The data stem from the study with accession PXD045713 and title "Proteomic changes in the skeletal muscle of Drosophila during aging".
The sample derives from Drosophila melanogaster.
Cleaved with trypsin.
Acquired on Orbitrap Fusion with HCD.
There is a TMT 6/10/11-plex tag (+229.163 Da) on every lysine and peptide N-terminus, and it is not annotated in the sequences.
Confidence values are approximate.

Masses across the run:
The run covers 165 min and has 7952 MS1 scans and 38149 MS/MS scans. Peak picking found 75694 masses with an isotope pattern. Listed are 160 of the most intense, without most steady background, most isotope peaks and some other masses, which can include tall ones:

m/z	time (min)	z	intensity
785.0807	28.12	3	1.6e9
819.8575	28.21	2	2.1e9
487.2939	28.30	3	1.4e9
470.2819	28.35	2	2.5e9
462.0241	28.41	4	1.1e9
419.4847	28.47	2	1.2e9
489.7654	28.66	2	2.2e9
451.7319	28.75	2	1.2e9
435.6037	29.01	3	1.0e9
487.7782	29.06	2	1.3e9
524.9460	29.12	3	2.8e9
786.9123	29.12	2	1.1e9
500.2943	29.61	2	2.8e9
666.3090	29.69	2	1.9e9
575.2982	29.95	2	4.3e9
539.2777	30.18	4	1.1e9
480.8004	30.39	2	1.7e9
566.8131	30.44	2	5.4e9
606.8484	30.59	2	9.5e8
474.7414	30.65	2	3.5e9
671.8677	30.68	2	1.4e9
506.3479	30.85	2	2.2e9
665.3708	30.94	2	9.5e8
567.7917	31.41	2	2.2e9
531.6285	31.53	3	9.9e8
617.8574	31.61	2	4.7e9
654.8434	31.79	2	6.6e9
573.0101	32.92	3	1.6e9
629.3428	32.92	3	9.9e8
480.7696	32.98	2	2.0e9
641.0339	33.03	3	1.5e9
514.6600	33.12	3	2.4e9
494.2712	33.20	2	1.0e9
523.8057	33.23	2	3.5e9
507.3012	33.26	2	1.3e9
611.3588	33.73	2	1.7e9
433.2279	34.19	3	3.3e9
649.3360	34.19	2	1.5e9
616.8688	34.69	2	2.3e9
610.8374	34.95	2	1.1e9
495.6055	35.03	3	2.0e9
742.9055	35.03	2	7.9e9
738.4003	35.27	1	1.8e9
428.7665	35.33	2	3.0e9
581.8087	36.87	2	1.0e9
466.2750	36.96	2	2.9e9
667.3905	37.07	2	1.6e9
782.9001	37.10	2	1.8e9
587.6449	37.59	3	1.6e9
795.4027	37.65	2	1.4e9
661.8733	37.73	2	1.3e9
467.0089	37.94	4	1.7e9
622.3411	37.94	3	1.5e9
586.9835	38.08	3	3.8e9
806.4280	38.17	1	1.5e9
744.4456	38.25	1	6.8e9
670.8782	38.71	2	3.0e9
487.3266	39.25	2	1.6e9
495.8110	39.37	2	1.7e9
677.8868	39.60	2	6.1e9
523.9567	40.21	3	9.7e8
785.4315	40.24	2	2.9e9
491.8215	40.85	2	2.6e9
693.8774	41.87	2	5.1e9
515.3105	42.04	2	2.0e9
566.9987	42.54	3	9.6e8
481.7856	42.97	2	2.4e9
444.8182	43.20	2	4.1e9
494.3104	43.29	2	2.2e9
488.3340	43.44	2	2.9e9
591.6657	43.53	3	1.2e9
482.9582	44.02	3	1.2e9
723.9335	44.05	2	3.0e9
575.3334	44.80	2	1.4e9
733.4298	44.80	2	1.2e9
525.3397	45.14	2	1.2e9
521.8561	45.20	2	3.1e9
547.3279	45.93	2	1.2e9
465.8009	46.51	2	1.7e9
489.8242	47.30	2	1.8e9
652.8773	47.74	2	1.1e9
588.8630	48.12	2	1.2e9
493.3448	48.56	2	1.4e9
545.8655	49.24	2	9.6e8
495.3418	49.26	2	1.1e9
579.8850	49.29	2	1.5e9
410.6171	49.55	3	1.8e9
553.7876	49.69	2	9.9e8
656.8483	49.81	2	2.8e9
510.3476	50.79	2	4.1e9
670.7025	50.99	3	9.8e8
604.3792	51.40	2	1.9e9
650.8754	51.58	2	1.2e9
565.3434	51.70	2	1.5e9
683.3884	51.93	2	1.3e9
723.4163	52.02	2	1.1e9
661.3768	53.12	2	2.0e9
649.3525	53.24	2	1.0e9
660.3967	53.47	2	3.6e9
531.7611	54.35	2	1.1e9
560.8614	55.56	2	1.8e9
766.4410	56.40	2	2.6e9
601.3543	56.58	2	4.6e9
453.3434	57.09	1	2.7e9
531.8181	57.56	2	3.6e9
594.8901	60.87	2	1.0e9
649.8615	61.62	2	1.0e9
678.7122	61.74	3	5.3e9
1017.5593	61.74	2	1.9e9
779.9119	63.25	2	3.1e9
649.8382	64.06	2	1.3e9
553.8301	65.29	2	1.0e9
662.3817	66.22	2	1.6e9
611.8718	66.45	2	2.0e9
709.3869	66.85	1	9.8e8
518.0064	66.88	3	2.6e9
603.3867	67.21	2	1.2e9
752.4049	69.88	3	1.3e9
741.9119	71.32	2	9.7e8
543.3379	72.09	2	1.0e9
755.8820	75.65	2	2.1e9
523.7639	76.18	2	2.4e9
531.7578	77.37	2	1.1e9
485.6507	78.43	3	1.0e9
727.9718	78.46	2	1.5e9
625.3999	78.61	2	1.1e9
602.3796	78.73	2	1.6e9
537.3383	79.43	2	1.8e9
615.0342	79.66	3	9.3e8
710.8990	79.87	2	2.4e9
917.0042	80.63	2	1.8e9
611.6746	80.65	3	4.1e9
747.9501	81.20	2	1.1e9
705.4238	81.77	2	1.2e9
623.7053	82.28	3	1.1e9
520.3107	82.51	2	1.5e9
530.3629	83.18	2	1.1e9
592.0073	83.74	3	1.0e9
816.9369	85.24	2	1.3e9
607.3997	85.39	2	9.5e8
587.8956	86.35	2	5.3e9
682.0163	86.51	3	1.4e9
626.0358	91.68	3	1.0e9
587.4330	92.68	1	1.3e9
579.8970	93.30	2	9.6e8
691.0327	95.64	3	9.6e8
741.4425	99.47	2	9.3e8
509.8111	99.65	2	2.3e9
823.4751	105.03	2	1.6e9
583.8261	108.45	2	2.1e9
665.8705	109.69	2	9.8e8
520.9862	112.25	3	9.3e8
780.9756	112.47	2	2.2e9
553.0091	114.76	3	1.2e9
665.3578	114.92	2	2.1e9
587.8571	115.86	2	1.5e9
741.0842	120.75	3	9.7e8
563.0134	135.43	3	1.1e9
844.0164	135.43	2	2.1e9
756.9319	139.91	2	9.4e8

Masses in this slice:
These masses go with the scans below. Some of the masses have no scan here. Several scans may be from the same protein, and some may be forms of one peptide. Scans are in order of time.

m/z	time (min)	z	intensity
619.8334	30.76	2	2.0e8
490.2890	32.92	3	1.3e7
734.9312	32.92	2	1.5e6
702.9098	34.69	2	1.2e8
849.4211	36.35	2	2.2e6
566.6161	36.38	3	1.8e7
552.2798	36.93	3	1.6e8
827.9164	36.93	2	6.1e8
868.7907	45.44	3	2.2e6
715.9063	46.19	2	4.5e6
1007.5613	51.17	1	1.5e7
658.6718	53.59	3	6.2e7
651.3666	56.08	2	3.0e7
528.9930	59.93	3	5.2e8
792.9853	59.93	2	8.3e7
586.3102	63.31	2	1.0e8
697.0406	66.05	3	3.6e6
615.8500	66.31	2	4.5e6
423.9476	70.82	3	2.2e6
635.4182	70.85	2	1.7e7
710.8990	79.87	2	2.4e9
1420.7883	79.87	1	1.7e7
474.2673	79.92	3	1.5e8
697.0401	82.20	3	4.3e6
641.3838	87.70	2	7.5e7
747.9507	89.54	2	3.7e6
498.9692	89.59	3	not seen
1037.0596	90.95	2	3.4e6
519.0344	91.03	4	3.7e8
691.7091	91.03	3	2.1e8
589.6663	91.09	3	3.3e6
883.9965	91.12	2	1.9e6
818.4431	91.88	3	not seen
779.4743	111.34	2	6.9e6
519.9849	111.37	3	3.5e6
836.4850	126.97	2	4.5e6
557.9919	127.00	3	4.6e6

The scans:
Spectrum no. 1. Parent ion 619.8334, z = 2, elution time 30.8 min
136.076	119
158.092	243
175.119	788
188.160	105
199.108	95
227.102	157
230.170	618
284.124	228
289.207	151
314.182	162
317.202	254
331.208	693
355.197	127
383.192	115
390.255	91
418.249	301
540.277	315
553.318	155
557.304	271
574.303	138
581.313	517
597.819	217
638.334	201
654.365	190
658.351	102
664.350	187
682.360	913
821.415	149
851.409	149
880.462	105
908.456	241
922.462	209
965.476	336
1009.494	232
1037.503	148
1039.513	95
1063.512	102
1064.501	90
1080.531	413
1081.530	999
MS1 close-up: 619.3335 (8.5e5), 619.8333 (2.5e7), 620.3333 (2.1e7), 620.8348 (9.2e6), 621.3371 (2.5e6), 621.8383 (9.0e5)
Top candidate: STYTPEGVR
ID confidence: almost certain, 99%
Fragment ions: 136.076 is immonium Y, 158.092 is y1-NH3, 175.119 is y1, 199.108 is internal-TP, 227.102 is internal-PE, 230.170 is cleaved tag, 284.124 is internal-PEG, 289.207 is a1, 314.182 is y3-NH3, 317.202 is b1, 331.208 is y3, 383.192 is internal-PEGV, 390.255 is a2, 418.249 is b2, 540.277 is y5-NH3, 553.318 is a3, 557.304 is y5, 581.313 is b3, 654.365 is a4, 658.351 is y6, 664.350 is b4-H2O, 682.360 is b4, 821.415 is y7, 880.462 is a6, 908.456 is b6, 922.462 is y8, 965.476 is b7

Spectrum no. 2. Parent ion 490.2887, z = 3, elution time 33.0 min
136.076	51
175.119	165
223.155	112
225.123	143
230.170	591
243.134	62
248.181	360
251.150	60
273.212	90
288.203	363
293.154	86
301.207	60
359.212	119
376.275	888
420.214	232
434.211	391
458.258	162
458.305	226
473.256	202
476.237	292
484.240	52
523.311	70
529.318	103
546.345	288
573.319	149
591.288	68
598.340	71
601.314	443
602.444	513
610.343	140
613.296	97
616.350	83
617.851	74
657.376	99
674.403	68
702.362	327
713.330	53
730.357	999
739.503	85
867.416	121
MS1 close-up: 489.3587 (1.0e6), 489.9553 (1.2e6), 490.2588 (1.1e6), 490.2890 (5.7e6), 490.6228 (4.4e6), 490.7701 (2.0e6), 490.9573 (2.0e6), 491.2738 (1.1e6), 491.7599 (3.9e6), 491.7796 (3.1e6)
Top candidate: ENQEHILK
ID confidence: highly likely, 90%
Fragment ions: 223.155 is internal-HI-CO, 230.170 is cleaved tag, 251.150 is internal-HI, 359.212 is b1, 376.275 is y1, 434.211 is b5²⁺, 473.256 is b2, 573.319 is a3, 601.314 is b3, 602.444 is y3, 702.362 is a4, 713.330 is b4-NH3, 730.357 is b4, 739.503 is y4, 867.416 is b5

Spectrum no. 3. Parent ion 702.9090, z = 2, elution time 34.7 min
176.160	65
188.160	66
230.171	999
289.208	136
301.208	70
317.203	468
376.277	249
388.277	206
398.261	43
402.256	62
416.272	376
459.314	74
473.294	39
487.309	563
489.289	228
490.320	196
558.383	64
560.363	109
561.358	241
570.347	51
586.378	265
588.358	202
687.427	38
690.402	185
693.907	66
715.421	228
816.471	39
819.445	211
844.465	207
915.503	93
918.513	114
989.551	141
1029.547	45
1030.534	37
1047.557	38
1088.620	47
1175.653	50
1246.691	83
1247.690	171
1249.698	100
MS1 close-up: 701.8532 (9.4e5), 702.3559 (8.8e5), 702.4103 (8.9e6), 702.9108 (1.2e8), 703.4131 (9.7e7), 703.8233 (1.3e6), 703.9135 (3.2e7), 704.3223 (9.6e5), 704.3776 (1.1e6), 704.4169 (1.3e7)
Top candidate: SVAVEEANK
ID confidence: almost certain, 99%
Fragment ions: 230.171 is cleaved tag, 289.208 is a1, 317.203 is b1, 376.277 is y1, 388.277 is a2, 398.261 is b2-H2O, 416.272 is b2, 459.314 is a3, 473.294 is y2-NH3, 487.309 is b3, 490.320 is y2, 558.383 is a4, 561.358 is y3, 586.378 is b4, 687.427 is a5, 690.402 is y4, 693.907 is precursor-H2O²⁺, 715.421 is b5, 816.471 is a6, 819.445 is y5, 844.465 is b6, 915.503 is b7, 918.513 is y6, 989.551 is y7, 1029.547 is b8, 1088.620 is y8

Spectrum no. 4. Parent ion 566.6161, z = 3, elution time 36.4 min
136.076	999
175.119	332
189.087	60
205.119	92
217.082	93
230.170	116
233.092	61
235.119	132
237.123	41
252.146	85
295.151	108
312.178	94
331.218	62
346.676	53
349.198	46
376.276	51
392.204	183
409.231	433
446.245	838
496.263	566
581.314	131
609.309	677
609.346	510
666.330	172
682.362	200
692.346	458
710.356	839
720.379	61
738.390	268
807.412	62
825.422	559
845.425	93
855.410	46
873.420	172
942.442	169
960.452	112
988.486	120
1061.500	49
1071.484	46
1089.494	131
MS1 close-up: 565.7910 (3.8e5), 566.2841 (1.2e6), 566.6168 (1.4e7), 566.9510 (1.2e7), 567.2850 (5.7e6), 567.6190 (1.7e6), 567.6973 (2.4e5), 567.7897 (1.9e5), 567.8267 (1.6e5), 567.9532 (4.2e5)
Top candidate: TDYTYSELSPHR
ID confidence: almost certain, 99%
Fragment ions: 136.076 is immonium Y, 175.119 is y1, 189.087 is internal-SE-CO, 205.119 is y3²⁺, 217.082 is internal-SE, 230.170 is cleaved tag, 235.119 is internal-PH, 295.151 is y2-NH3, 312.178 is y2, 331.218 is b1, 392.204 is y3-NH3, 409.231 is y3, 446.245 is b2, 496.263 is y4, 581.314 is a3, 609.309 is b3, 609.346 is y5, 682.362 is a4, 692.346 is b4-H2O, 710.356 is b4, 720.379 is y6-H2O, 738.390 is y6, 807.412 is y7-H2O, 825.422 is y7, 845.425 is a5, 855.410 is b5-H2O, 873.420 is b5, 942.442 is b6-H2O, 960.452 is b6, 988.486 is y8, 1061.500 is a7, 1071.484 is b7-H2O, 1089.494 is b7

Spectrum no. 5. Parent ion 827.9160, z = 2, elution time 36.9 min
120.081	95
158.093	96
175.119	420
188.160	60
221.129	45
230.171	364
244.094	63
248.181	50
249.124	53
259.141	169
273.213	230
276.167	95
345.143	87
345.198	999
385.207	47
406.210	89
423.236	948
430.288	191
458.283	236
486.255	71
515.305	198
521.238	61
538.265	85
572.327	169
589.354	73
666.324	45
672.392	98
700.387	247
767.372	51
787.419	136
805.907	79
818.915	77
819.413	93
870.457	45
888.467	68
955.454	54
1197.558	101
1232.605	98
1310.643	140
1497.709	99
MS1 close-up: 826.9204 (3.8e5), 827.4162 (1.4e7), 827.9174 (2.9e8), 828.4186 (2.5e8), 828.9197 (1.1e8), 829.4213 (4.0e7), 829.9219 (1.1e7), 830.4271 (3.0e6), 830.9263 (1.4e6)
Top candidate: DLGGQSTTQDFTR
ID confidence: almost certain, 99%
Fragment ions: 120.081 is immonium F, 158.093 is y1-NH3, 175.119 is y1, 221.129 is internal-FT-CO, 230.171 is cleaved tag, 244.094 is internal-QD, 249.124 is internal-FT, 259.141 is y2-NH3, 276.167 is y2, 345.143 is internal-TQD, 345.198 is b1, 406.210 is y3-NH3, 423.236 is y3, 430.288 is a2, 458.283 is b2, 515.305 is b3, 521.238 is y4-NH3, 538.265 is y4, 572.327 is b4, 666.324 is y5, 672.392 is a5, 700.387 is b5, 767.372 is y6, 787.419 is b6, 818.915 is precursor-H2O²⁺, 819.413 is precursor-NH3²⁺, 870.457 is b7-H2O, 888.467 is b7, 955.454 is y8, 1197.558 is y11, 1232.605 is b10, 1310.643 is y12

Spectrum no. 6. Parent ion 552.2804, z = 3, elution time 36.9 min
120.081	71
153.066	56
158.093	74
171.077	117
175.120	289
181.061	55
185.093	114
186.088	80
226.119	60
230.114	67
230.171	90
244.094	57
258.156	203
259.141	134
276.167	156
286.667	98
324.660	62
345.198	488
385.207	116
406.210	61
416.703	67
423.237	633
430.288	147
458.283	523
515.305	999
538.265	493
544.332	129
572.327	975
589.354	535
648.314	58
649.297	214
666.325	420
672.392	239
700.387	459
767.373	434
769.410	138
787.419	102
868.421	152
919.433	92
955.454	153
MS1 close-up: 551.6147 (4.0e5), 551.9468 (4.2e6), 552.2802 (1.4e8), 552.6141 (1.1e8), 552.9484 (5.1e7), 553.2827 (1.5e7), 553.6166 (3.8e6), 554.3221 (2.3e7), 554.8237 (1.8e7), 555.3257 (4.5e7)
Same neutral mass as scan 5, at another charge and at about the same time. The peaks in common include that scan's b6, y1, y2, y3, y4, y5, y6 and y8.
Top candidate: DLGGQSTTQDFTR
ID confidence: almost certain, 99%
Fragment ions: 120.081 is immonium F, 158.093 is y1-NH3, 175.120 is y1, 186.088 is internal-GQ, 230.114 is internal-TQ, 230.171 is cleaved tag, 244.094 is internal-QD, 258.156 is y2-H2O, 259.141 is y2-NH3, 276.167 is y2, 324.660 is y5-H2O²⁺, 345.198 is b1, 406.210 is y3-NH3, 423.237 is y3, 430.288 is a2, 458.283 is b2, 515.305 is b3, 538.265 is y4, 544.332 is a4, 572.327 is b4, 648.314 is y5-H2O, 649.297 is y5-NH3, 666.325 is y5, 672.392 is a5, 700.387 is b5, 767.373 is y6, 769.410 is b6-H2O, 787.419 is b6, 868.421 is y7, 955.454 is y8

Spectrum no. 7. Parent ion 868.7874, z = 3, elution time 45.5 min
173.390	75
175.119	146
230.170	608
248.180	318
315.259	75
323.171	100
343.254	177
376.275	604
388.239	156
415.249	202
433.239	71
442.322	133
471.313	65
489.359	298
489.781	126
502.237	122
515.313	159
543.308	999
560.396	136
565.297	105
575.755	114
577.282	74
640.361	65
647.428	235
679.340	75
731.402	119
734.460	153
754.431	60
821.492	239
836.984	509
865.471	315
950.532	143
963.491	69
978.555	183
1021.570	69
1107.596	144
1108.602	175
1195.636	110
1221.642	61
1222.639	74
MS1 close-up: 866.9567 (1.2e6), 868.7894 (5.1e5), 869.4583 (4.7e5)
Top candidate: GQQPPQLENSTSSAESSSALK
ID confidence: almost certain, 99%
Fragment ions: 230.170 is cleaved tag, 323.171 is internal-QPP, 376.275 is y1, 415.249 is b2, 489.359 is y2, 515.313 is a3, 543.308 is b3, 560.396 is y3, 565.297 is internal-PPQLE, 640.361 is b4, 647.428 is y4, 679.340 is internal-PPQLEN, 734.460 is y5, 821.492 is y6, 865.471 is b6, 950.532 is y7, 978.555 is b7, 1021.570 is y8, 1107.596 is b8, 1108.602 is y9, 1195.636 is y10, 1221.642 is b9, 1222.639 is b9 iso1

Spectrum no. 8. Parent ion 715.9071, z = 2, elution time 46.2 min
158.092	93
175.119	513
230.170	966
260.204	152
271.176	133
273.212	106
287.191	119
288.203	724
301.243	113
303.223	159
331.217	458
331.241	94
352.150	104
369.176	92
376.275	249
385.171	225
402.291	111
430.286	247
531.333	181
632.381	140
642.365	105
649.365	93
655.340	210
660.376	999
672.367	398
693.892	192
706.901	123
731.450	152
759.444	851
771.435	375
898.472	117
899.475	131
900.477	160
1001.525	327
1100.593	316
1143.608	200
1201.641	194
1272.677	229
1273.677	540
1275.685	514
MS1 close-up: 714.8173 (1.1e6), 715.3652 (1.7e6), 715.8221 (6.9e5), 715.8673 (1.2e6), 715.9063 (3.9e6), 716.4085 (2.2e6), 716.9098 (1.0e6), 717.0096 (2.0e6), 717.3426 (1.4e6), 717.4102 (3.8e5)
Top candidate: TVTEVPTGEIR
ID confidence: almost certain, 99%
Fragment ions: 158.092 is y1-NH3, 175.119 is y1, 230.170 is cleaved tag, 271.176 is y2-NH3, 288.203 is y2, 303.223 is a1, 331.217 is b1, 385.171 is internal-PTGE, 402.291 is a2, 430.286 is b2, 531.333 is b3, 632.381 is a4, 642.365 is b4-H2O, 655.340 is y6-NH3, 660.376 is b4, 672.367 is y6, 706.901 is precursor-H2O²⁺, 731.450 is a5, 759.444 is b5, 771.435 is y7, 900.477 is y8, 1001.525 is y9, 1100.593 is y10, 1143.608 is b9

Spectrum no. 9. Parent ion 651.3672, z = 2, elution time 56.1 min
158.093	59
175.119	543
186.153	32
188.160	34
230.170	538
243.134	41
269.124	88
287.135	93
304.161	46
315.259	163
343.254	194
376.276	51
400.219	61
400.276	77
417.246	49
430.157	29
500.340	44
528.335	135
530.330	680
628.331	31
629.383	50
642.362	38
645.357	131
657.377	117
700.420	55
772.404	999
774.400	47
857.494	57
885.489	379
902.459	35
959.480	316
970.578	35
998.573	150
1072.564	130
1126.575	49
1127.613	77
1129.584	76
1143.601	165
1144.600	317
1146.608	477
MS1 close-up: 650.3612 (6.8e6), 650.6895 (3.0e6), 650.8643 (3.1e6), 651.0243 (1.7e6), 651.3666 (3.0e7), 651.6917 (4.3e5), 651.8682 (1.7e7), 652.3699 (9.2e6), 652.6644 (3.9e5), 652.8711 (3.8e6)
Top candidate: LGQEDLLER
ID confidence: almost certain, 99%
Fragment ions: 158.093 is y1-NH3, 175.119 is y1, 230.170 is cleaved tag, 243.134 is internal-LE, 287.135 is y2-NH3, 304.161 is y2, 315.259 is a1, 343.254 is b1, 400.219 is y3-NH3, 400.276 is b2, 417.246 is y3, 430.157 is internal-GQED, 500.340 is a3, 528.335 is b3, 530.330 is y4, 628.331 is y5-NH3, 629.383 is a4, 642.362 is precursor-H2O²⁺, 645.357 is y5, 657.377 is b4, 772.404 is b5, 774.400 is y6, 857.494 is a6, 885.489 is b6, 902.459 is y7, 959.480 is y8, 970.578 is a7, 998.573 is b7, 1127.613 is b8

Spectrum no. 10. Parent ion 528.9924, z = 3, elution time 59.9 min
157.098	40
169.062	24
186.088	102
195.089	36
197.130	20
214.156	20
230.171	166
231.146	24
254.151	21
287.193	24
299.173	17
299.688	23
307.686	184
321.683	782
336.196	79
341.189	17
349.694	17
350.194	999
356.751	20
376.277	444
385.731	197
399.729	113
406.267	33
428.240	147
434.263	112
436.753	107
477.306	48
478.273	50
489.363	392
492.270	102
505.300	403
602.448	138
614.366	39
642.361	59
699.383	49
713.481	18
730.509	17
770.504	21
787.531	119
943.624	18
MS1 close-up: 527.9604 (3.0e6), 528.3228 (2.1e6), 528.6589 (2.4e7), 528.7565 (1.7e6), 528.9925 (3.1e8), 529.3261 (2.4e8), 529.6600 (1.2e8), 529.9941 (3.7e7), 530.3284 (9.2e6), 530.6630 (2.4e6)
Top candidate: GFAHGVGQIIK
ID confidence: almost certain, 99%
Fragment ions: 157.098 is internal-GV, 186.088 is internal-GQ, 195.089 is internal-HG, 230.171 is cleaved tag, 287.193 is b1, 299.173 is internal-GQI, 321.683 is b4²⁺, 341.189 is b5-H2O²⁺, 350.194 is b5²⁺, 376.277 is y1, 399.729 is b6²⁺, 406.267 is a2, 428.240 is b7²⁺, 434.263 is b2, 477.306 is a3, 489.363 is y2, 492.270 is b8²⁺, 505.300 is b3, 602.448 is y3, 614.366 is a4, 642.361 is b4, 699.383 is b5, 713.481 is y4-NH3, 730.509 is y4, 770.504 is y5-NH3, 787.531 is y5, 943.624 is y7

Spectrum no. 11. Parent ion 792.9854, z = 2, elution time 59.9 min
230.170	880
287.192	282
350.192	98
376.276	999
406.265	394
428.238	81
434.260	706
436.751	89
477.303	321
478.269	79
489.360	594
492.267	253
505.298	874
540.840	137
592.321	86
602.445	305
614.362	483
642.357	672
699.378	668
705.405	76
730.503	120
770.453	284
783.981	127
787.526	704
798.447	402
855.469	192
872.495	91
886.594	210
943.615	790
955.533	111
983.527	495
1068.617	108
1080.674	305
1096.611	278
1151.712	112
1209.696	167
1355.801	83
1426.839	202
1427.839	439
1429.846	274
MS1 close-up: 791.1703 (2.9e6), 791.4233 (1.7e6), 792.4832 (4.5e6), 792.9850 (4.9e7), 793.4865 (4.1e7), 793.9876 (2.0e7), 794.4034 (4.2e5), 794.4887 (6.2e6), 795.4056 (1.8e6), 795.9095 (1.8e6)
The same neutral mass as scan 10, at another charge and at about the same time. The peaks in common include scan 10's b7²⁺, b8²⁺, y1, y2, y3, y4, y5 and y7.
Top candidate: GFAHGVGQIIK
ID confidence: almost certain, 99%
Fragment ions: 230.170 is cleaved tag, 287.192 is b1, 350.192 is b5²⁺, 376.276 is y1, 406.265 is a2, 428.238 is b7²⁺, 434.260 is b2, 477.303 is a3, 489.360 is y2, 492.267 is b8²⁺, 505.298 is b3, 540.840 is y8²⁺, 602.445 is y3, 614.362 is a4, 642.357 is b4, 699.378 is b5, 730.503 is y4, 770.453 is a6, 783.981 is precursor-H2O²⁺, 787.526 is y5, 798.447 is b6, 855.469 is b7, 886.594 is y6, 943.615 is y7, 955.533 is a8, 983.527 is b8, 1068.617 is a9, 1080.674 is y8, 1096.611 is b9, 1151.712 is y9, 1209.696 is b10

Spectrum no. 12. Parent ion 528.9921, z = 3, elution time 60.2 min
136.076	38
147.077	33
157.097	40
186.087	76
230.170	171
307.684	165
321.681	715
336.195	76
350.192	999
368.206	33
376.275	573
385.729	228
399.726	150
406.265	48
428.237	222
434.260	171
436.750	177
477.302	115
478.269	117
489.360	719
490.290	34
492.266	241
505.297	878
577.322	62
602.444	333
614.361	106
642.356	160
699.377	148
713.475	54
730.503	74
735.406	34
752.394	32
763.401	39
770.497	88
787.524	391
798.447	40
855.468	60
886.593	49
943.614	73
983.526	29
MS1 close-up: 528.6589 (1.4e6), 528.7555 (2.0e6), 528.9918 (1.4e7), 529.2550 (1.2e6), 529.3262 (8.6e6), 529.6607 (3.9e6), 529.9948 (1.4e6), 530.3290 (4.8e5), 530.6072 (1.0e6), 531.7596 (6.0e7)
The same precursor as scan 10 and at about the same time. The peaks in common include scan 10's b7²⁺, b8²⁺, y1, y2, y3, y4, y5 and y7.
Top candidate: GFAHGVGQIIK
ID confidence: almost certain, 99%
Fragment ions: 157.097 is internal-GV, 186.087 is internal-GQ, 230.170 is cleaved tag, 321.681 is b4²⁺, 350.192 is b5²⁺, 376.275 is y1, 399.726 is b6²⁺, 406.265 is a2, 428.237 is b7²⁺, 434.260 is b2, 477.302 is a3, 489.360 is y2, 492.266 is b8²⁺, 505.297 is b3, 602.444 is y3, 614.361 is a4, 642.356 is b4, 699.377 is b5, 713.475 is y4-NH3, 730.503 is y4, 770.497 is y5-NH3, 787.524 is y5, 798.447 is b6, 855.468 is b7, 886.593 is y6, 943.614 is y7, 983.526 is b8

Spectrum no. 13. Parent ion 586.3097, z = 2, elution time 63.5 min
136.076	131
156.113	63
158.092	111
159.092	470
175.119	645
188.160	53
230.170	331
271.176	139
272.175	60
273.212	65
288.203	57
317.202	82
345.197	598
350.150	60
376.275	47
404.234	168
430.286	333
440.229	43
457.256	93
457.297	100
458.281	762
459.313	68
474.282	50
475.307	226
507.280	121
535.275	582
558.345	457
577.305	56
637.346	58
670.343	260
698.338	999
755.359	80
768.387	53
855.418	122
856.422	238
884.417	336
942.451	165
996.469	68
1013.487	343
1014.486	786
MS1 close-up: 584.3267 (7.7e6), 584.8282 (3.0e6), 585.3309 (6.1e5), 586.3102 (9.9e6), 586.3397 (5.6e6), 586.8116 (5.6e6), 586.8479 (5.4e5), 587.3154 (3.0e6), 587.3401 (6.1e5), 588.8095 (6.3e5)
Top candidate: SSMYWLR
ID confidence: almost certain, 99%
Fragment ions: 136.076 is immonium Y, 158.092 is y1-NH3, 159.092 is immonium W, 175.119 is y1, 230.170 is cleaved tag, 271.176 is y2-NH3, 288.203 is y2, 317.202 is b1, 350.150 is internal-YW, 404.234 is b2, 457.256 is y3-NH3, 474.282 is y3, 507.280 is a3, 535.275 is b3, 577.305 is precursor-H2O²⁺, 637.346 is y4, 670.343 is a4, 698.338 is b4, 768.387 is y5, 855.418 is y6, 856.422 is a5, 884.417 is b5

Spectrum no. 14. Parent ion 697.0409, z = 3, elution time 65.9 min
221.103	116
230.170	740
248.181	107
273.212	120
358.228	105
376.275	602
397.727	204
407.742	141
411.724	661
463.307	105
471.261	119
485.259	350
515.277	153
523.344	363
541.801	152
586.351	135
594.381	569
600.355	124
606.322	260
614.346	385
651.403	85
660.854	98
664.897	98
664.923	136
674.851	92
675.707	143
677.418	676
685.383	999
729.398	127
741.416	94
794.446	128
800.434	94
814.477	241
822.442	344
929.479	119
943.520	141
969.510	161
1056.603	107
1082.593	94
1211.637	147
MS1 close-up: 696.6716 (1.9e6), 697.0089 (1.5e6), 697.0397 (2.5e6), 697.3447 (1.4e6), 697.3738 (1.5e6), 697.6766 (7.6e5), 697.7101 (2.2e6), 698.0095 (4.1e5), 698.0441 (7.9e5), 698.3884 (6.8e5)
Top candidate: NNGVAHFLEHM(ox)AFK
ID confidence: almost certain, 99%
Fragment ions: 230.170 is cleaved tag, 376.275 is y1, 411.724 is b6²⁺, 485.259 is b7²⁺, 515.277 is b3, 523.344 is y2, 541.801 is b8²⁺, 586.351 is a4, 594.381 is y3, 606.322 is b9²⁺, 614.346 is b4, 674.851 is b10²⁺, 675.707 is precursor-CH4SO³⁺, 677.418 is y4-CH4SO, 685.383 is b5, 741.416 is y4, 794.446 is a6, 814.477 is y5-CH4SO, 822.442 is b6, 943.520 is y6-CH4SO, 969.510 is b7, 1056.603 is y7-CH4SO, 1082.593 is b8, 1211.637 is b9

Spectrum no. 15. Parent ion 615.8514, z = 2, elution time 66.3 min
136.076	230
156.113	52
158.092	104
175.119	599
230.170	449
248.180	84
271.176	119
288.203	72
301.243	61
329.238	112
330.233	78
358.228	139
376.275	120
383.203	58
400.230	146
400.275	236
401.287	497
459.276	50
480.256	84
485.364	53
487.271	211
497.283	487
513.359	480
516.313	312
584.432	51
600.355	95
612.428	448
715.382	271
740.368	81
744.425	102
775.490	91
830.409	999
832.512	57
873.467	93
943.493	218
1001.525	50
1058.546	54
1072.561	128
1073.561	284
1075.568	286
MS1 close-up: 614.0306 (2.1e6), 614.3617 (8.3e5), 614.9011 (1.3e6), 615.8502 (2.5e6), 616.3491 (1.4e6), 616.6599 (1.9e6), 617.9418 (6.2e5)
Top candidate: QELDDILR
ID confidence: highly likely, 90%
Fragment ions: 158.092 is y1-NH3, 175.119 is y1, 230.170 is cleaved tag, 271.176 is y2-NH3, 288.203 is y2, 330.233 is a1, 358.228 is b1, 401.287 is y3, 459.276 is a2, 487.271 is b2, 516.313 is y4, 600.355 is b3, 715.382 is b4, 744.425 is y6, 830.409 is b5, 873.467 is y7, 943.493 is b6
Probably co-isolated: VALVYGQM(ox)NEPPGAR, charge 3, m/z 616.33; its peaks: 400.230 is y4, 400.275 is b2, 497.283 is y5, 513.359 is b3, 612.428 is b4, 740.368 is y7, 775.490 is b5, 832.512 is b6

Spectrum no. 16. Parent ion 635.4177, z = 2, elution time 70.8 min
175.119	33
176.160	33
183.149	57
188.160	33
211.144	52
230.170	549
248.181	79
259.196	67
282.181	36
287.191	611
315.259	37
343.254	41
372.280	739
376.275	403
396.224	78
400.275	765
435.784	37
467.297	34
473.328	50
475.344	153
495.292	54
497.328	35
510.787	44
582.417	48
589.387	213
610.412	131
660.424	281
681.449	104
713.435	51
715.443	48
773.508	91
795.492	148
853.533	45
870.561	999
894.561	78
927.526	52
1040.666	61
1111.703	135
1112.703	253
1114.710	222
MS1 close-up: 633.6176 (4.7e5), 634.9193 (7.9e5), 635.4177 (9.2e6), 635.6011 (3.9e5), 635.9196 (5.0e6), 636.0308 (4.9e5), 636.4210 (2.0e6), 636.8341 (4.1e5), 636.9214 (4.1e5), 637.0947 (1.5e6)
Top candidate: GIPLANVK
ID confidence: almost certain, 99%
Fragment ions: 183.149 is internal-IP-CO, 211.144 is internal-IP, 230.170 is cleaved tag, 259.196 is a1, 282.181 is internal-PLA, 287.191 is b1, 372.280 is a2, 376.275 is y1, 396.224 is internal-PLAN, 400.275 is b2, 435.784 is y6²⁺, 475.344 is y2, 495.292 is internal-PLANV, 497.328 is b3, 582.417 is a4, 589.387 is y3, 610.412 is b4, 660.424 is y4, 681.449 is b5, 773.508 is y5, 795.492 is b6, 853.533 is y6-NH3, 870.561 is y6, 894.561 is b7

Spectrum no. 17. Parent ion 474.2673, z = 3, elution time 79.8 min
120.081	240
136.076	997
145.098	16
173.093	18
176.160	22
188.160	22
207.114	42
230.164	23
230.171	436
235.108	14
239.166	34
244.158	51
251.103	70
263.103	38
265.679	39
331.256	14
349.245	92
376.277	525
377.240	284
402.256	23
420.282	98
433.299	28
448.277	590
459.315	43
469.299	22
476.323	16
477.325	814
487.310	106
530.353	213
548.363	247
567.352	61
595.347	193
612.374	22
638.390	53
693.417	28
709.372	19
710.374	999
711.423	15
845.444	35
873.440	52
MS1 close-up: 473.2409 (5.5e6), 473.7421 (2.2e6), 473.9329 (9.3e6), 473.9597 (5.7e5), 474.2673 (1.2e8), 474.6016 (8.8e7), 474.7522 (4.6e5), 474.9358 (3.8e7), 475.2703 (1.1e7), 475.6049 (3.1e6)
Top candidate: FAFDYATK
ID confidence: almost certain, 99%
Fragment ions: 120.081 is immonium F, 136.076 is immonium Y, 145.098 is internal-AT-CO, 173.093 is internal-AT, 207.114 is internal-YA-CO, 230.164 is y2-H2O²⁺, 230.171 is cleaved tag, 235.108 is internal-YA, 239.166 is y2²⁺, 263.103 is internal-FD, 265.679 is y3-H2O²⁺, 349.245 is a1, 376.277 is y1, 377.240 is b1, 420.282 is a2, 448.277 is b2, 459.315 is y2-H2O, 477.325 is y2, 530.353 is y3-H2O, 548.363 is y3, 567.352 is a3, 595.347 is b3, 693.417 is y4-H2O, 710.374 is b4, 711.423 is y4, 845.444 is a5, 873.440 is b5

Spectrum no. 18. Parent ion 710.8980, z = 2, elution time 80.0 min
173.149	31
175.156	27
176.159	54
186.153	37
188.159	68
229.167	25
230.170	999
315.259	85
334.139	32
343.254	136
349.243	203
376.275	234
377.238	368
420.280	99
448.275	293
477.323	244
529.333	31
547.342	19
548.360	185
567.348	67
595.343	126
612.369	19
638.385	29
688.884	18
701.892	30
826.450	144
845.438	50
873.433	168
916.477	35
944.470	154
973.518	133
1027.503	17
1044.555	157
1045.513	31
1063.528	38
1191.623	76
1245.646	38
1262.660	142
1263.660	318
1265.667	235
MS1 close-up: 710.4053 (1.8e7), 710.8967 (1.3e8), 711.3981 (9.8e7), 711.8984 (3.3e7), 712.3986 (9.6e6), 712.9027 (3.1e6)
Same neutral mass as scan 17, at another charge and at about the same time. Shared peaks include that scan's b1, b2, b3, b5, y1, y2 and y3.
Top candidate: FAFDYATK
ID confidence: almost certain, 98%
Fragment ions: 230.170 is cleaved tag, 334.139 is internal-AFD, 349.243 is a1, 376.275 is y1, 377.238 is b1, 420.280 is a2, 448.275 is b2, 477.323 is y2, 548.360 is y3, 567.348 is a3, 595.343 is b3, 701.892 is precursor-H2O²⁺, 826.450 is y5, 845.438 is a5, 873.433 is b5, 916.477 is a6, 944.470 is b6, 973.518 is y6, 1027.503 is b7-H2O, 1044.555 is y7, 1045.513 is b7

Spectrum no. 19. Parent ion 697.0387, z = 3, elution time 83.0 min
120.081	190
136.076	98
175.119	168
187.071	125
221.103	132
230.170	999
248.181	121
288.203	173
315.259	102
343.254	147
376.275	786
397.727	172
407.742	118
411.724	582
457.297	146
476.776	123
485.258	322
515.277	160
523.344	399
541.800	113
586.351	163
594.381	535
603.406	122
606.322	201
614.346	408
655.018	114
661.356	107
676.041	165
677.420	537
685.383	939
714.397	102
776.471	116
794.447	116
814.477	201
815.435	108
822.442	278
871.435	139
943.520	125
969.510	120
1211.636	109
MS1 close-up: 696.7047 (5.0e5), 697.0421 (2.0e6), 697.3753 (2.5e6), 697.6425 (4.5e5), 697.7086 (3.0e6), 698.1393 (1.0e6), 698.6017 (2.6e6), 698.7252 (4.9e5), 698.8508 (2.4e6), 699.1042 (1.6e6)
Same precursor as scan 14, but 17 min later. Recurring here: scan 14's b7, b7²⁺, b8²⁺, b9, b9²⁺, y1, y2 and y3.
Top candidate: NNGVAHFLEHM(ox)AFK
ID confidence: almost certain, 99%
Fragment ions: 120.081 is immonium F, 230.170 is cleaved tag, 376.275 is y1, 411.724 is b6²⁺, 485.258 is b7²⁺, 515.277 is b3, 523.344 is y2, 541.800 is b8²⁺, 586.351 is a4, 594.381 is y3, 606.322 is b9²⁺, 614.346 is b4, 677.420 is y4-CH4SO, 685.383 is b5, 794.447 is a6, 814.477 is y5-CH4SO, 822.442 is b6, 943.520 is y6-CH4SO, 969.510 is b7, 1211.636 is b9

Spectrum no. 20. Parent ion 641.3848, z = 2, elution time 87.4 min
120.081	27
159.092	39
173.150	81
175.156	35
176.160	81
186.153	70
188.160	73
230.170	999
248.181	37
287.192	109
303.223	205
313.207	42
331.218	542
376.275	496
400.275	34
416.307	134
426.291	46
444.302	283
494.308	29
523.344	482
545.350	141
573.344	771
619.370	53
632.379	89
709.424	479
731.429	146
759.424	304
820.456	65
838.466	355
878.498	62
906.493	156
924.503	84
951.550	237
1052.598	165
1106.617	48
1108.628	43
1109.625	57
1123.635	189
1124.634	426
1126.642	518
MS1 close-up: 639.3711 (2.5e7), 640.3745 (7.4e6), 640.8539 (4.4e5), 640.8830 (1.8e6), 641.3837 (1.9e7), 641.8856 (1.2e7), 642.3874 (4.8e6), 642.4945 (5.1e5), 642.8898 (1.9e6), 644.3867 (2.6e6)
Top candidate: TLPM(ox)AFK
ID confidence: about even, 60%
Fragment ions: 120.081 is immonium F, 230.170 is cleaved tag, 303.223 is a1, 331.218 is b1, 376.275 is y1, 416.307 is a2, 426.291 is b2-H2O, 444.302 is b2, 523.344 is y2, 632.379 is precursor-H2O²⁺, 731.429 is a5, 759.424 is b5, 838.466 is y5, 878.498 is a6, 906.493 is b6, 951.550 is y6

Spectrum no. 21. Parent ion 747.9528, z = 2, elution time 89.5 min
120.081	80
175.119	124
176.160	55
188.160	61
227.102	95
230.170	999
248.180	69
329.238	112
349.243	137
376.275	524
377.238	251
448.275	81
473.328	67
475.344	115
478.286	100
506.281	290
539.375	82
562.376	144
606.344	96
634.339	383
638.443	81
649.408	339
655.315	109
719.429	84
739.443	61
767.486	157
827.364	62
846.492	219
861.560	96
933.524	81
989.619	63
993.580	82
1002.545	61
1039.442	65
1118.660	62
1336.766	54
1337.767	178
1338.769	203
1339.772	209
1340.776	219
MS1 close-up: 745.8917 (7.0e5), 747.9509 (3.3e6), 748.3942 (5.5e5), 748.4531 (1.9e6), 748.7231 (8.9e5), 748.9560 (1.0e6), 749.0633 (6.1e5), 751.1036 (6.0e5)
Top candidate: FEQLVSSVK
ID confidence: almost certain, 99%
Fragment ions: 120.081 is immonium F, 230.170 is cleaved tag, 349.243 is a1, 376.275 is y1, 377.238 is b1, 475.344 is y2, 478.286 is a2, 506.281 is b2, 562.376 is y3, 606.344 is a3, 634.339 is b3, 649.408 is y4, 739.443 is precursor-NH3²⁺, 846.492 is b5, 861.560 is y6, 933.524 is b6, 989.619 is y7, 1002.545 is b7-H2O, 1118.660 is y8

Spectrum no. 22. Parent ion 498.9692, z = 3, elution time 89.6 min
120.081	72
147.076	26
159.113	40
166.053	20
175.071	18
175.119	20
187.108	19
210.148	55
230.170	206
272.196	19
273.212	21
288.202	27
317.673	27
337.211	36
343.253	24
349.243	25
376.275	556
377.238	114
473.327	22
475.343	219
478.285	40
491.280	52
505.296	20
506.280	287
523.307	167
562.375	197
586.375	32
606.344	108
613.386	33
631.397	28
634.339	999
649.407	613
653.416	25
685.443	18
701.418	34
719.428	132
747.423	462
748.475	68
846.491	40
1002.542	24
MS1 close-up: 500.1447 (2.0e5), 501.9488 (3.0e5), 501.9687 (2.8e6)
Same neutral mass as scan 21, in a different charge state and at about the same time. Recurring here: scan 21's b1, b2, b3, b5, y1, y2, y3 and y4.
Top candidate: FEQLVSSVK
ID confidence: almost certain, 99%
Fragment ions: 120.081 is immonium F, 147.076 is internal-SS-CO, 159.113 is internal-VS-CO, 175.071 is internal-SS, 187.108 is internal-VS, 230.170 is cleaved tag, 349.243 is a1, 376.275 is y1, 377.238 is b1, 475.343 is y2, 478.285 is a2, 506.280 is b2, 562.375 is y3, 606.344 is a3, 631.397 is y4-H2O, 634.339 is b3, 649.407 is y4, 719.428 is a4, 747.423 is b4, 748.475 is y5, 846.491 is b5, 1002.542 is b7-H2O

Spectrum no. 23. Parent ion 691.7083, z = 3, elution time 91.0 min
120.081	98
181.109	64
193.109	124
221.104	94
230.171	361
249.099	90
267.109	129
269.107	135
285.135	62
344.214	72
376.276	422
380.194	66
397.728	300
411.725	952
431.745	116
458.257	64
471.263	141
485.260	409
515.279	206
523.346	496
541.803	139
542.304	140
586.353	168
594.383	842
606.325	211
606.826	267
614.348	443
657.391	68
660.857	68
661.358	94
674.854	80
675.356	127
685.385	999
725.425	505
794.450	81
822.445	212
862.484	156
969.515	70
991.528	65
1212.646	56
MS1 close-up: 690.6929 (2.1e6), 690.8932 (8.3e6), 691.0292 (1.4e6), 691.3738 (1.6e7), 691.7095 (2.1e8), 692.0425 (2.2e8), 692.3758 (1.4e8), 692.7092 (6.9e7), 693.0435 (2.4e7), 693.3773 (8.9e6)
Relative to scan 19, this peptide measures about 15.99 Da lighter. Shared peaks include that scan's b6²⁺, b7, b7²⁺, b8²⁺, b9²⁺, y1, y2 and y3.
Top candidate: NNGVAHFLEHMAFK
ID confidence: almost certain, 99%
Fragment ions: 120.081 is immonium F, 230.171 is cleaved tag, 249.099 is internal-EH-H2O, 267.109 is internal-EH, 269.107 is internal-HM, 285.135 is internal-HF, 344.214 is b1, 376.276 is y1, 380.194 is internal-LEH, 411.725 is b6²⁺, 431.745 is y5²⁺, 458.257 is b2, 485.260 is b7²⁺, 515.279 is b3, 523.346 is y2, 541.803 is b8²⁺, 542.304 is b8²⁺ iso1, 586.353 is a4, 594.383 is y3, 606.325 is b9²⁺, 606.826 is b9²⁺ iso1, 614.348 is b4, 657.391 is a5, 674.854 is b10²⁺, 675.356 is b10²⁺ iso1, 685.385 is b5, 725.425 is y4, 794.450 is a6, 822.445 is b6, 862.484 is y5, 969.515 is b7, 991.528 is y6

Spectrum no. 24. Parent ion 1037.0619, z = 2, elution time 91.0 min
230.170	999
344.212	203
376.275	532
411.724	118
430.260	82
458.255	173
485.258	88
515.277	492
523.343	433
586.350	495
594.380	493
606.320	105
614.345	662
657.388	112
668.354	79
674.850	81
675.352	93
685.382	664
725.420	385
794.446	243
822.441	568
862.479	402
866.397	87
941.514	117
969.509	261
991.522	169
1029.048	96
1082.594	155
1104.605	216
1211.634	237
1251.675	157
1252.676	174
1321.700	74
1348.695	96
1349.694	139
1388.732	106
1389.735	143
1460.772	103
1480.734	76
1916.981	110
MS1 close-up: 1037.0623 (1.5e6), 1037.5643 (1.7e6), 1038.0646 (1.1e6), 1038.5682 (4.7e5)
The same neutral mass as scan 23, at another charge and at about the same time. Recurring here: scan 23's b9²⁺, b10²⁺, y1, y2, y3, y4, y5 and y6.
Top candidate: NNGVAHFLEHMAFK
ID confidence: almost certain, 99%
Fragment ions: 230.170 is cleaved tag, 344.212 is b1, 376.275 is y1, 430.260 is a2, 458.255 is b2, 485.258 is b7²⁺, 515.277 is b3, 523.343 is y2, 586.350 is a4, 594.380 is y3, 606.320 is b9²⁺, 614.345 is b4, 657.388 is a5, 668.354 is b5-NH3, 674.850 is b10²⁺, 675.352 is b10²⁺ iso1, 685.382 is b5, 725.420 is y4, 794.446 is a6, 822.441 is b6, 862.479 is y5, 941.514 is a7, 969.509 is b7, 991.522 is y6, 1082.594 is b8, 1104.605 is y7, 1211.634 is b9, 1251.675 is y8, 1252.676 is y8 iso1, 1348.695 is b10, 1349.694 is b10 iso1, 1388.732 is y9, 1389.735 is y9 iso1

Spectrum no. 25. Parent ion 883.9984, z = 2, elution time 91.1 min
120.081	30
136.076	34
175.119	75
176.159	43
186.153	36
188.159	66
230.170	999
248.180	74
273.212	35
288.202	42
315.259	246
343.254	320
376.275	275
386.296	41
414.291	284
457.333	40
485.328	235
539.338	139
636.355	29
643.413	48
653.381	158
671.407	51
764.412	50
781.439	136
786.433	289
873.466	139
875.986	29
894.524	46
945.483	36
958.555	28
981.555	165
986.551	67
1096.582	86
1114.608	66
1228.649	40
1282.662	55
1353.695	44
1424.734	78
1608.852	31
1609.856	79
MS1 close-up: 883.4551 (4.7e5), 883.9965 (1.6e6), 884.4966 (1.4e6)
Top candidate: IAAWDSLQNYK
ID confidence: almost certain, 99%
Fragment ions: 136.076 is immonium Y, 230.170 is cleaved tag, 315.259 is a1, 343.254 is b1, 376.275 is y1, 386.296 is a2, 414.291 is b2, 457.333 is a3, 485.328 is b3, 539.338 is y2, 636.355 is y3-NH3, 643.413 is a4, 653.381 is y3, 671.407 is b4, 764.412 is y4-NH3, 781.439 is y4, 786.433 is b5, 873.466 is b6, 894.524 is y5, 958.555 is a7, 981.555 is y6, 986.551 is b7, 1096.582 is y7, 1114.608 is b8, 1228.649 is b9, 1282.662 is y8, 1353.695 is y9, 1424.734 is y10

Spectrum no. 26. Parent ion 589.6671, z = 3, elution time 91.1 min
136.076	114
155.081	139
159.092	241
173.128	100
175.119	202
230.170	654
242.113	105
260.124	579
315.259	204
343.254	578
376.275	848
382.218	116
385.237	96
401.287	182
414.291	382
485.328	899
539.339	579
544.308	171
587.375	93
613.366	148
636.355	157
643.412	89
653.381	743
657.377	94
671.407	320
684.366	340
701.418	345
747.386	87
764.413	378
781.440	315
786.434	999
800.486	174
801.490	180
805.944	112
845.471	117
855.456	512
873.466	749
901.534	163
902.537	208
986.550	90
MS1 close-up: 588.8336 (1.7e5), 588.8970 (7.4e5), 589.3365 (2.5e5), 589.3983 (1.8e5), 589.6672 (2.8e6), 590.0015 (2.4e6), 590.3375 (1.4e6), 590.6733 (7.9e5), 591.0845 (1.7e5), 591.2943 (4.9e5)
Same neutral mass as scan 25, at another charge and at about the same time. The peaks in common include scan 25's b4, b5, b6, b7, y1, y2, y3 and y4.
Top candidate: IAAWDSLQNYK
ID confidence: almost certain, 99%
Fragment ions: 136.076 is immonium Y, 159.092 is immonium W, 230.170 is cleaved tag, 315.259 is a1, 343.254 is b1, 376.275 is y1, 414.291 is b2, 485.328 is b3, 539.339 is y2, 636.355 is y3-NH3, 643.412 is a4, 653.381 is y3, 671.407 is b4, 764.413 is y4-NH3, 781.440 is y4, 786.434 is b5, 845.471 is a6, 855.456 is b6-H2O, 873.466 is b6, 986.550 is b7

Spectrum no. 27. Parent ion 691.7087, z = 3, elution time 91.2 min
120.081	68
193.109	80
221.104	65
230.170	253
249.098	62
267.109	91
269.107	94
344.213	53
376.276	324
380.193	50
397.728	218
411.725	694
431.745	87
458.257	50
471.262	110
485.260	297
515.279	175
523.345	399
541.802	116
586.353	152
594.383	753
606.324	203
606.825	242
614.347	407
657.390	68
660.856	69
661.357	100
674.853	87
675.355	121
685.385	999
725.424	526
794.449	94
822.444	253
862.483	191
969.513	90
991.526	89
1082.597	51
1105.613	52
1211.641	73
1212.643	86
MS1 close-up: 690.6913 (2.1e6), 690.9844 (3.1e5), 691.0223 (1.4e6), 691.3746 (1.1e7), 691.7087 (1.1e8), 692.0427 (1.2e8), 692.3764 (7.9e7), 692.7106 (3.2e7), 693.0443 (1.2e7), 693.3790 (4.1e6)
Same precursor as scan 23 and at about the same time. Shared peaks include that scan's b10²⁺, y1, y2, y3, y4, y5, y5²⁺ and y6.
Top candidate: NNGVAHFLEHMAFK
ID confidence: almost certain, 99%
Fragment ions: 120.081 is immonium F, 230.170 is cleaved tag, 249.098 is internal-EH-H2O, 267.109 is internal-EH, 269.107 is internal-HM, 344.213 is b1, 376.276 is y1, 380.193 is internal-LEH, 411.725 is b6²⁺, 431.745 is y5²⁺, 458.257 is b2, 485.260 is b7²⁺, 515.279 is b3, 523.345 is y2, 541.802 is b8²⁺, 586.353 is a4, 594.383 is y3, 606.324 is b9²⁺, 606.825 is b9²⁺ iso1, 614.347 is b4, 657.390 is a5, 674.853 is b10²⁺, 675.355 is b10²⁺ iso1, 685.385 is b5, 725.424 is y4, 794.449 is a6, 822.444 is b6, 862.483 is y5, 969.513 is b7, 991.526 is y6, 1082.597 is b8, 1211.641 is b9, 1212.643 is b9 iso1

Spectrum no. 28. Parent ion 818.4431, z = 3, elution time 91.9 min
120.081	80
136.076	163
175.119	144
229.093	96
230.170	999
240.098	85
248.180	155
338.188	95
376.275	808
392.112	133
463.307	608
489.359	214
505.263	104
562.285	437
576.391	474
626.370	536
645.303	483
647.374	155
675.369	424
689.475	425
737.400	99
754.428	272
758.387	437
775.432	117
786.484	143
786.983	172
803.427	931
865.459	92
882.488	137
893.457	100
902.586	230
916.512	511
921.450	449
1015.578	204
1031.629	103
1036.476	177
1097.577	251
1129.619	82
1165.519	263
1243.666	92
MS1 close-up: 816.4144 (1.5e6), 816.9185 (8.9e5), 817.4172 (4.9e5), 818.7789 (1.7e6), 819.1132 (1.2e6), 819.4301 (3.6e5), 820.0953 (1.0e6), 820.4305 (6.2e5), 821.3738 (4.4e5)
Top candidate: SGMGLQLVNNLSQQQYSK
ID confidence: almost certain, 99%
Fragment ions: 136.076 is immonium Y, 229.093 is internal-NN, 230.170 is cleaved tag, 376.275 is y1, 463.307 is y2, 505.263 is b3, 562.285 is b4, 626.370 is y3, 647.374 is a5, 675.369 is b5, 737.400 is y4-NH3, 754.428 is y4, 775.432 is a6, 803.427 is b6, 865.459 is y5-NH3, 882.488 is y5, 916.512 is b7, 1015.578 is b8, 1097.577 is y7, 1129.619 is b9, 1243.666 is b10

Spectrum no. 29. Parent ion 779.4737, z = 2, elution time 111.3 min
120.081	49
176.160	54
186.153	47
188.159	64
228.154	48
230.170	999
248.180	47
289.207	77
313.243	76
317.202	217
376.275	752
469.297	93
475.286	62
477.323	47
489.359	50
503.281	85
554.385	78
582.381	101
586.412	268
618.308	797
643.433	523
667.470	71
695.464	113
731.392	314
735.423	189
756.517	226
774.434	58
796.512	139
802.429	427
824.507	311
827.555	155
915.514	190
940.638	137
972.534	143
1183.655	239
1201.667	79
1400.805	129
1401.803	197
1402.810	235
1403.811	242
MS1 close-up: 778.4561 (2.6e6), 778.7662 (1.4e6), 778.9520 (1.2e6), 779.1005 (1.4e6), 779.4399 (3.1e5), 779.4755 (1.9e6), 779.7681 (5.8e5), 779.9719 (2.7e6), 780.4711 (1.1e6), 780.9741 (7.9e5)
Top candidate: SWDLALGPLK
ID confidence: almost certain, 99%
Fragment ions: 230.170 is cleaved tag, 289.207 is a1, 317.202 is b1, 376.275 is y1, 475.286 is a2, 489.359 is y2, 503.281 is b2, 586.412 is y3, 618.308 is b3, 643.433 is y4, 731.392 is b4, 756.517 is y5, 774.434 is a5, 802.429 is b5, 827.555 is y6, 915.514 is b6, 940.638 is y7, 972.534 is b7

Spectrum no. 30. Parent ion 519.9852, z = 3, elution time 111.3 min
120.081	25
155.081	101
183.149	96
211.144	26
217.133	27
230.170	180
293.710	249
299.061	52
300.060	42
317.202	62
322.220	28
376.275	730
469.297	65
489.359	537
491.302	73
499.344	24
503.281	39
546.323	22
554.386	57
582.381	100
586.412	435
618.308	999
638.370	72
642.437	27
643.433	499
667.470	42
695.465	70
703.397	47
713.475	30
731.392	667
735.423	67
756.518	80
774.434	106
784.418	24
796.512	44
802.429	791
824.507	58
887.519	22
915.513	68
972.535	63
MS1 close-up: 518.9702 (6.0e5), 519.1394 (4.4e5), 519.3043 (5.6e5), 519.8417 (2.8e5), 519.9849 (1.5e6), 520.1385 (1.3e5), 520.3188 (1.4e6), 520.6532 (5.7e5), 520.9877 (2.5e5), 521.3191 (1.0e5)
Same neutral mass as scan 29, at another charge and at about the same time. The peaks in common include scan 29's b5, b6, b7, y1, y2, y3, y4 and y5.
Top candidate: SWDLALGPLK
ID confidence: almost certain, 99%
Fragment ions: 155.081 is internal-GP, 183.149 is internal-PL-CO, 211.144 is internal-PL, 230.170 is cleaved tag, 293.710 is y3²⁺, 317.202 is b1, 322.220 is y4²⁺, 376.275 is y1, 489.359 is y2, 503.281 is b2, 586.412 is y3, 618.308 is b3, 643.433 is y4, 703.397 is a4, 731.392 is b4, 756.518 is y5, 774.434 is a5, 784.418 is b5-H2O, 802.429 is b5, 887.519 is a6, 915.513 is b6, 972.535 is b7

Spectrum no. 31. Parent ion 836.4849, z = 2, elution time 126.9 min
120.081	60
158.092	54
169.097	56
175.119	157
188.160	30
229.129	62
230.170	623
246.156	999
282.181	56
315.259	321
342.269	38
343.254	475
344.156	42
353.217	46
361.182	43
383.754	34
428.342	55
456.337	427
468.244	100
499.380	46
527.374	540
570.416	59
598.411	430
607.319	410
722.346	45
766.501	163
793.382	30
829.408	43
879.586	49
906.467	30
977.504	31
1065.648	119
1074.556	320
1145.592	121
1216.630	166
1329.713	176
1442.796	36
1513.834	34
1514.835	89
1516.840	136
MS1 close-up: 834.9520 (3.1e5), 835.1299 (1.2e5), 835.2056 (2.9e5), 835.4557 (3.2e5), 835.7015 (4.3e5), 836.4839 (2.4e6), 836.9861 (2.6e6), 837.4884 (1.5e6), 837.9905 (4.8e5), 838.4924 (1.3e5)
Top candidate: ILAAPALADFVDAR
ID confidence: almost certain, 99%
Fragment ions: 120.081 is immonium F, 158.092 is y1-NH3, 169.097 is internal-AP, 175.119 is y1, 229.129 is y2-NH3, 230.170 is cleaved tag, 246.156 is y2, 282.181 is internal-PAL, 315.259 is a1, 343.254 is b1, 344.156 is y3-NH3, 353.217 is internal-LAAP, 361.182 is y3, 428.342 is a2, 456.337 is b2, 468.244 is internal-PALAD, 499.380 is a3, 527.374 is b3, 570.416 is a4, 598.411 is b4, 607.319 is y5, 722.346 is y6, 766.501 is b6, 793.382 is y7, 879.586 is b7, 906.467 is y8, 977.504 is y9, 1065.648 is b9, 1074.556 is y10, 1145.592 is y11, 1216.630 is y12, 1329.713 is y13

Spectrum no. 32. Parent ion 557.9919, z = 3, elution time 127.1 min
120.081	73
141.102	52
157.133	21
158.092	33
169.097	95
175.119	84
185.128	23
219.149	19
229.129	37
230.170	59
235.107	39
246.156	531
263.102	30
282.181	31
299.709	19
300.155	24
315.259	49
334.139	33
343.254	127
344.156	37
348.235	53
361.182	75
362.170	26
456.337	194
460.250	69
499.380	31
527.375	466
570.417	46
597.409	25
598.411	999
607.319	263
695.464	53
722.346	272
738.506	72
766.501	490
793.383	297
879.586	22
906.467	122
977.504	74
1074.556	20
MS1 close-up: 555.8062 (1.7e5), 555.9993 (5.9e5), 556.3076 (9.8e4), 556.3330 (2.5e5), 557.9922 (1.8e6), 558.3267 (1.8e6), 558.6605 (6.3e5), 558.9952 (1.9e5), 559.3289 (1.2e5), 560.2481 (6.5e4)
The same neutral mass as scan 31, in a different charge state and at about the same time. Shared peaks include that scan's y2, y3, y5, y6, y7, y8, y9 and y10.
Top candidate: ILAAPALADFVDAR
ID confidence: almost certain, 99%
Fragment ions: 120.081 is immonium F, 141.102 is internal-AP-CO, 157.133 is internal-LA-CO, 158.092 is y1-NH3, 169.097 is internal-AP, 175.119 is y1, 185.128 is internal-LA, 229.129 is y2-NH3, 230.170 is cleaved tag, 235.107 is internal-DF-CO, 246.156 is y2, 263.102 is internal-DF, 282.181 is internal-PAL, 300.155 is internal-LAD, 315.259 is a1, 334.139 is internal-ADF, 343.254 is b1, 344.156 is y3-NH3, 361.182 is y3, 362.170 is internal-DFV, 456.337 is b2, 460.250 is y4, 499.380 is a3, 527.375 is b3, 570.417 is a4, 598.411 is b4, 607.319 is y5, 695.464 is b5, 722.346 is y6, 738.506 is a6, 766.501 is b6, 793.383 is y7, 879.586 is b7, 906.467 is y8, 977.504 is y9, 1074.556 is y10

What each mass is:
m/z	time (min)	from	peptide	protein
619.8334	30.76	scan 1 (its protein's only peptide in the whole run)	STYTPEGVR	GH25158p (Q9VF46) (rests on one peptide)
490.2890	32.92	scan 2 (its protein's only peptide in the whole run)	ENQEHILK	Itpr (rests on one peptide)
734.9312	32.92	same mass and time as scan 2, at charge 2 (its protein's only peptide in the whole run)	ENQEHILK	Itpr (rests on one peptide)
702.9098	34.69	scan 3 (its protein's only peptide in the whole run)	SVAVEEANK	ATP6AP2 (rests on one peptide)
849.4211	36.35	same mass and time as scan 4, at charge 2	TDYTYSELSPHR	koi
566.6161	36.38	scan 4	TDYTYSELSPHR	koi
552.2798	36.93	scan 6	DLGGQSTTQDFTR	Idh3b
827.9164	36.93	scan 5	DLGGQSTTQDFTR	Idh3b
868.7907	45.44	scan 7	GQQPPQLENSTSSAESSSALK	SRPK
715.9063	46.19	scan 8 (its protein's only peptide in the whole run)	TVTEVPTGEIR	LD37279p (Q9VHN8) (rests on one peptide)
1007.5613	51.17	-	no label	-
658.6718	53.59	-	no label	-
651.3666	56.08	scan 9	LGQEDLLER	koi
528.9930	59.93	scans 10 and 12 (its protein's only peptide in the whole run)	GFAHGVGQIIK	sea (rests on one peptide)
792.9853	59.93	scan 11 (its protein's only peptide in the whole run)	GFAHGVGQIIK	sea (rests on one peptide)
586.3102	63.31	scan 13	SSMYWLR	UQCR-C1
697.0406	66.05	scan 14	NNGVAHFLEHM(ox)AFK	UQCR-C1
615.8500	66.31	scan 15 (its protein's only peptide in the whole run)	QELDDILR	Mi-2 (rests on one peptide)
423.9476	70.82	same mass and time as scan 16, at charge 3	GIPLANVK	SRPK
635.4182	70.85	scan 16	GIPLANVK	SRPK
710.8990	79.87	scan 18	FAFDYATK	Idh3b
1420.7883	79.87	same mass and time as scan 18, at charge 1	FAFDYATK	Idh3b
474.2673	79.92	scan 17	FAFDYATK	Idh3b
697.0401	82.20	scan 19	NNGVAHFLEHM(ox)AFK	UQCR-C1
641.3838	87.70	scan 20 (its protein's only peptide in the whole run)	TLPM(ox)AFK (uncertain)	lz, if the peptide is right (rests on one peptide)
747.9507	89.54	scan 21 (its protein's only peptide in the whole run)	FEQLVSSVK	Gle1 (rests on one peptide)
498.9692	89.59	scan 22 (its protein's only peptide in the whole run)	FEQLVSSVK	Gle1 (rests on one peptide)
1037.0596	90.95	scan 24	NNGVAHFLEHMAFK	UQCR-C1
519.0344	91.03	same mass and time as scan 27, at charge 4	NNGVAHFLEHMAFK	UQCR-C1
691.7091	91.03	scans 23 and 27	NNGVAHFLEHMAFK	UQCR-C1
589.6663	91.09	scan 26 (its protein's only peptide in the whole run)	IAAWDSLQNYK	DCX-EMAP (rests on one peptide)
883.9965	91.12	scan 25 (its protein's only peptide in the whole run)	IAAWDSLQNYK	DCX-EMAP (rests on one peptide)
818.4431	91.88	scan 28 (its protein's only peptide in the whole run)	SGMGLQLVNNLSQQQYSK	IP09275p (Q29QN8) (rests on one peptide)
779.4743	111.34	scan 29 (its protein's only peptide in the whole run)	SWDLALGPLK	EMC4 (rests on one peptide)
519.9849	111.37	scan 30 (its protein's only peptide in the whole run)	SWDLALGPLK	EMC4 (rests on one peptide)
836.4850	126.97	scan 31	ILAAPALADFVDAR	koi
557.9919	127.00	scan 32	ILAAPALADFVDAR	koi

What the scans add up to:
- Scans 4, 9, 31 and 32: 3 peptides of Klaroid protein (koi, A0A0B4KEE4). These scans cover residues 169-180, 556-569 and 625-633 of its 965 residues.
- Scans 5, 6, 17 and 18: 2 peptides of Isocitric dehydrogenase subunit beta (Idh3b, Q9VD58). These scans cover residues 189-196 and 351-363 of its 370 residues.
- Scans 7 and 16: 2 peptides of non-specific serine/threonine protein kinase (SRPK, A0A6M3Q7C8). These scans cover residues 273-280 and 474-494 of its 1009 residues.
- Scans 13, 14, 19, 23, 24 and 27: 2 peptides of Mitochondrial-processing peptidase subunit beta (UQCR-C1, Q9VFF0). These scans cover residues 79-92 and 463-469 of its 470 residues.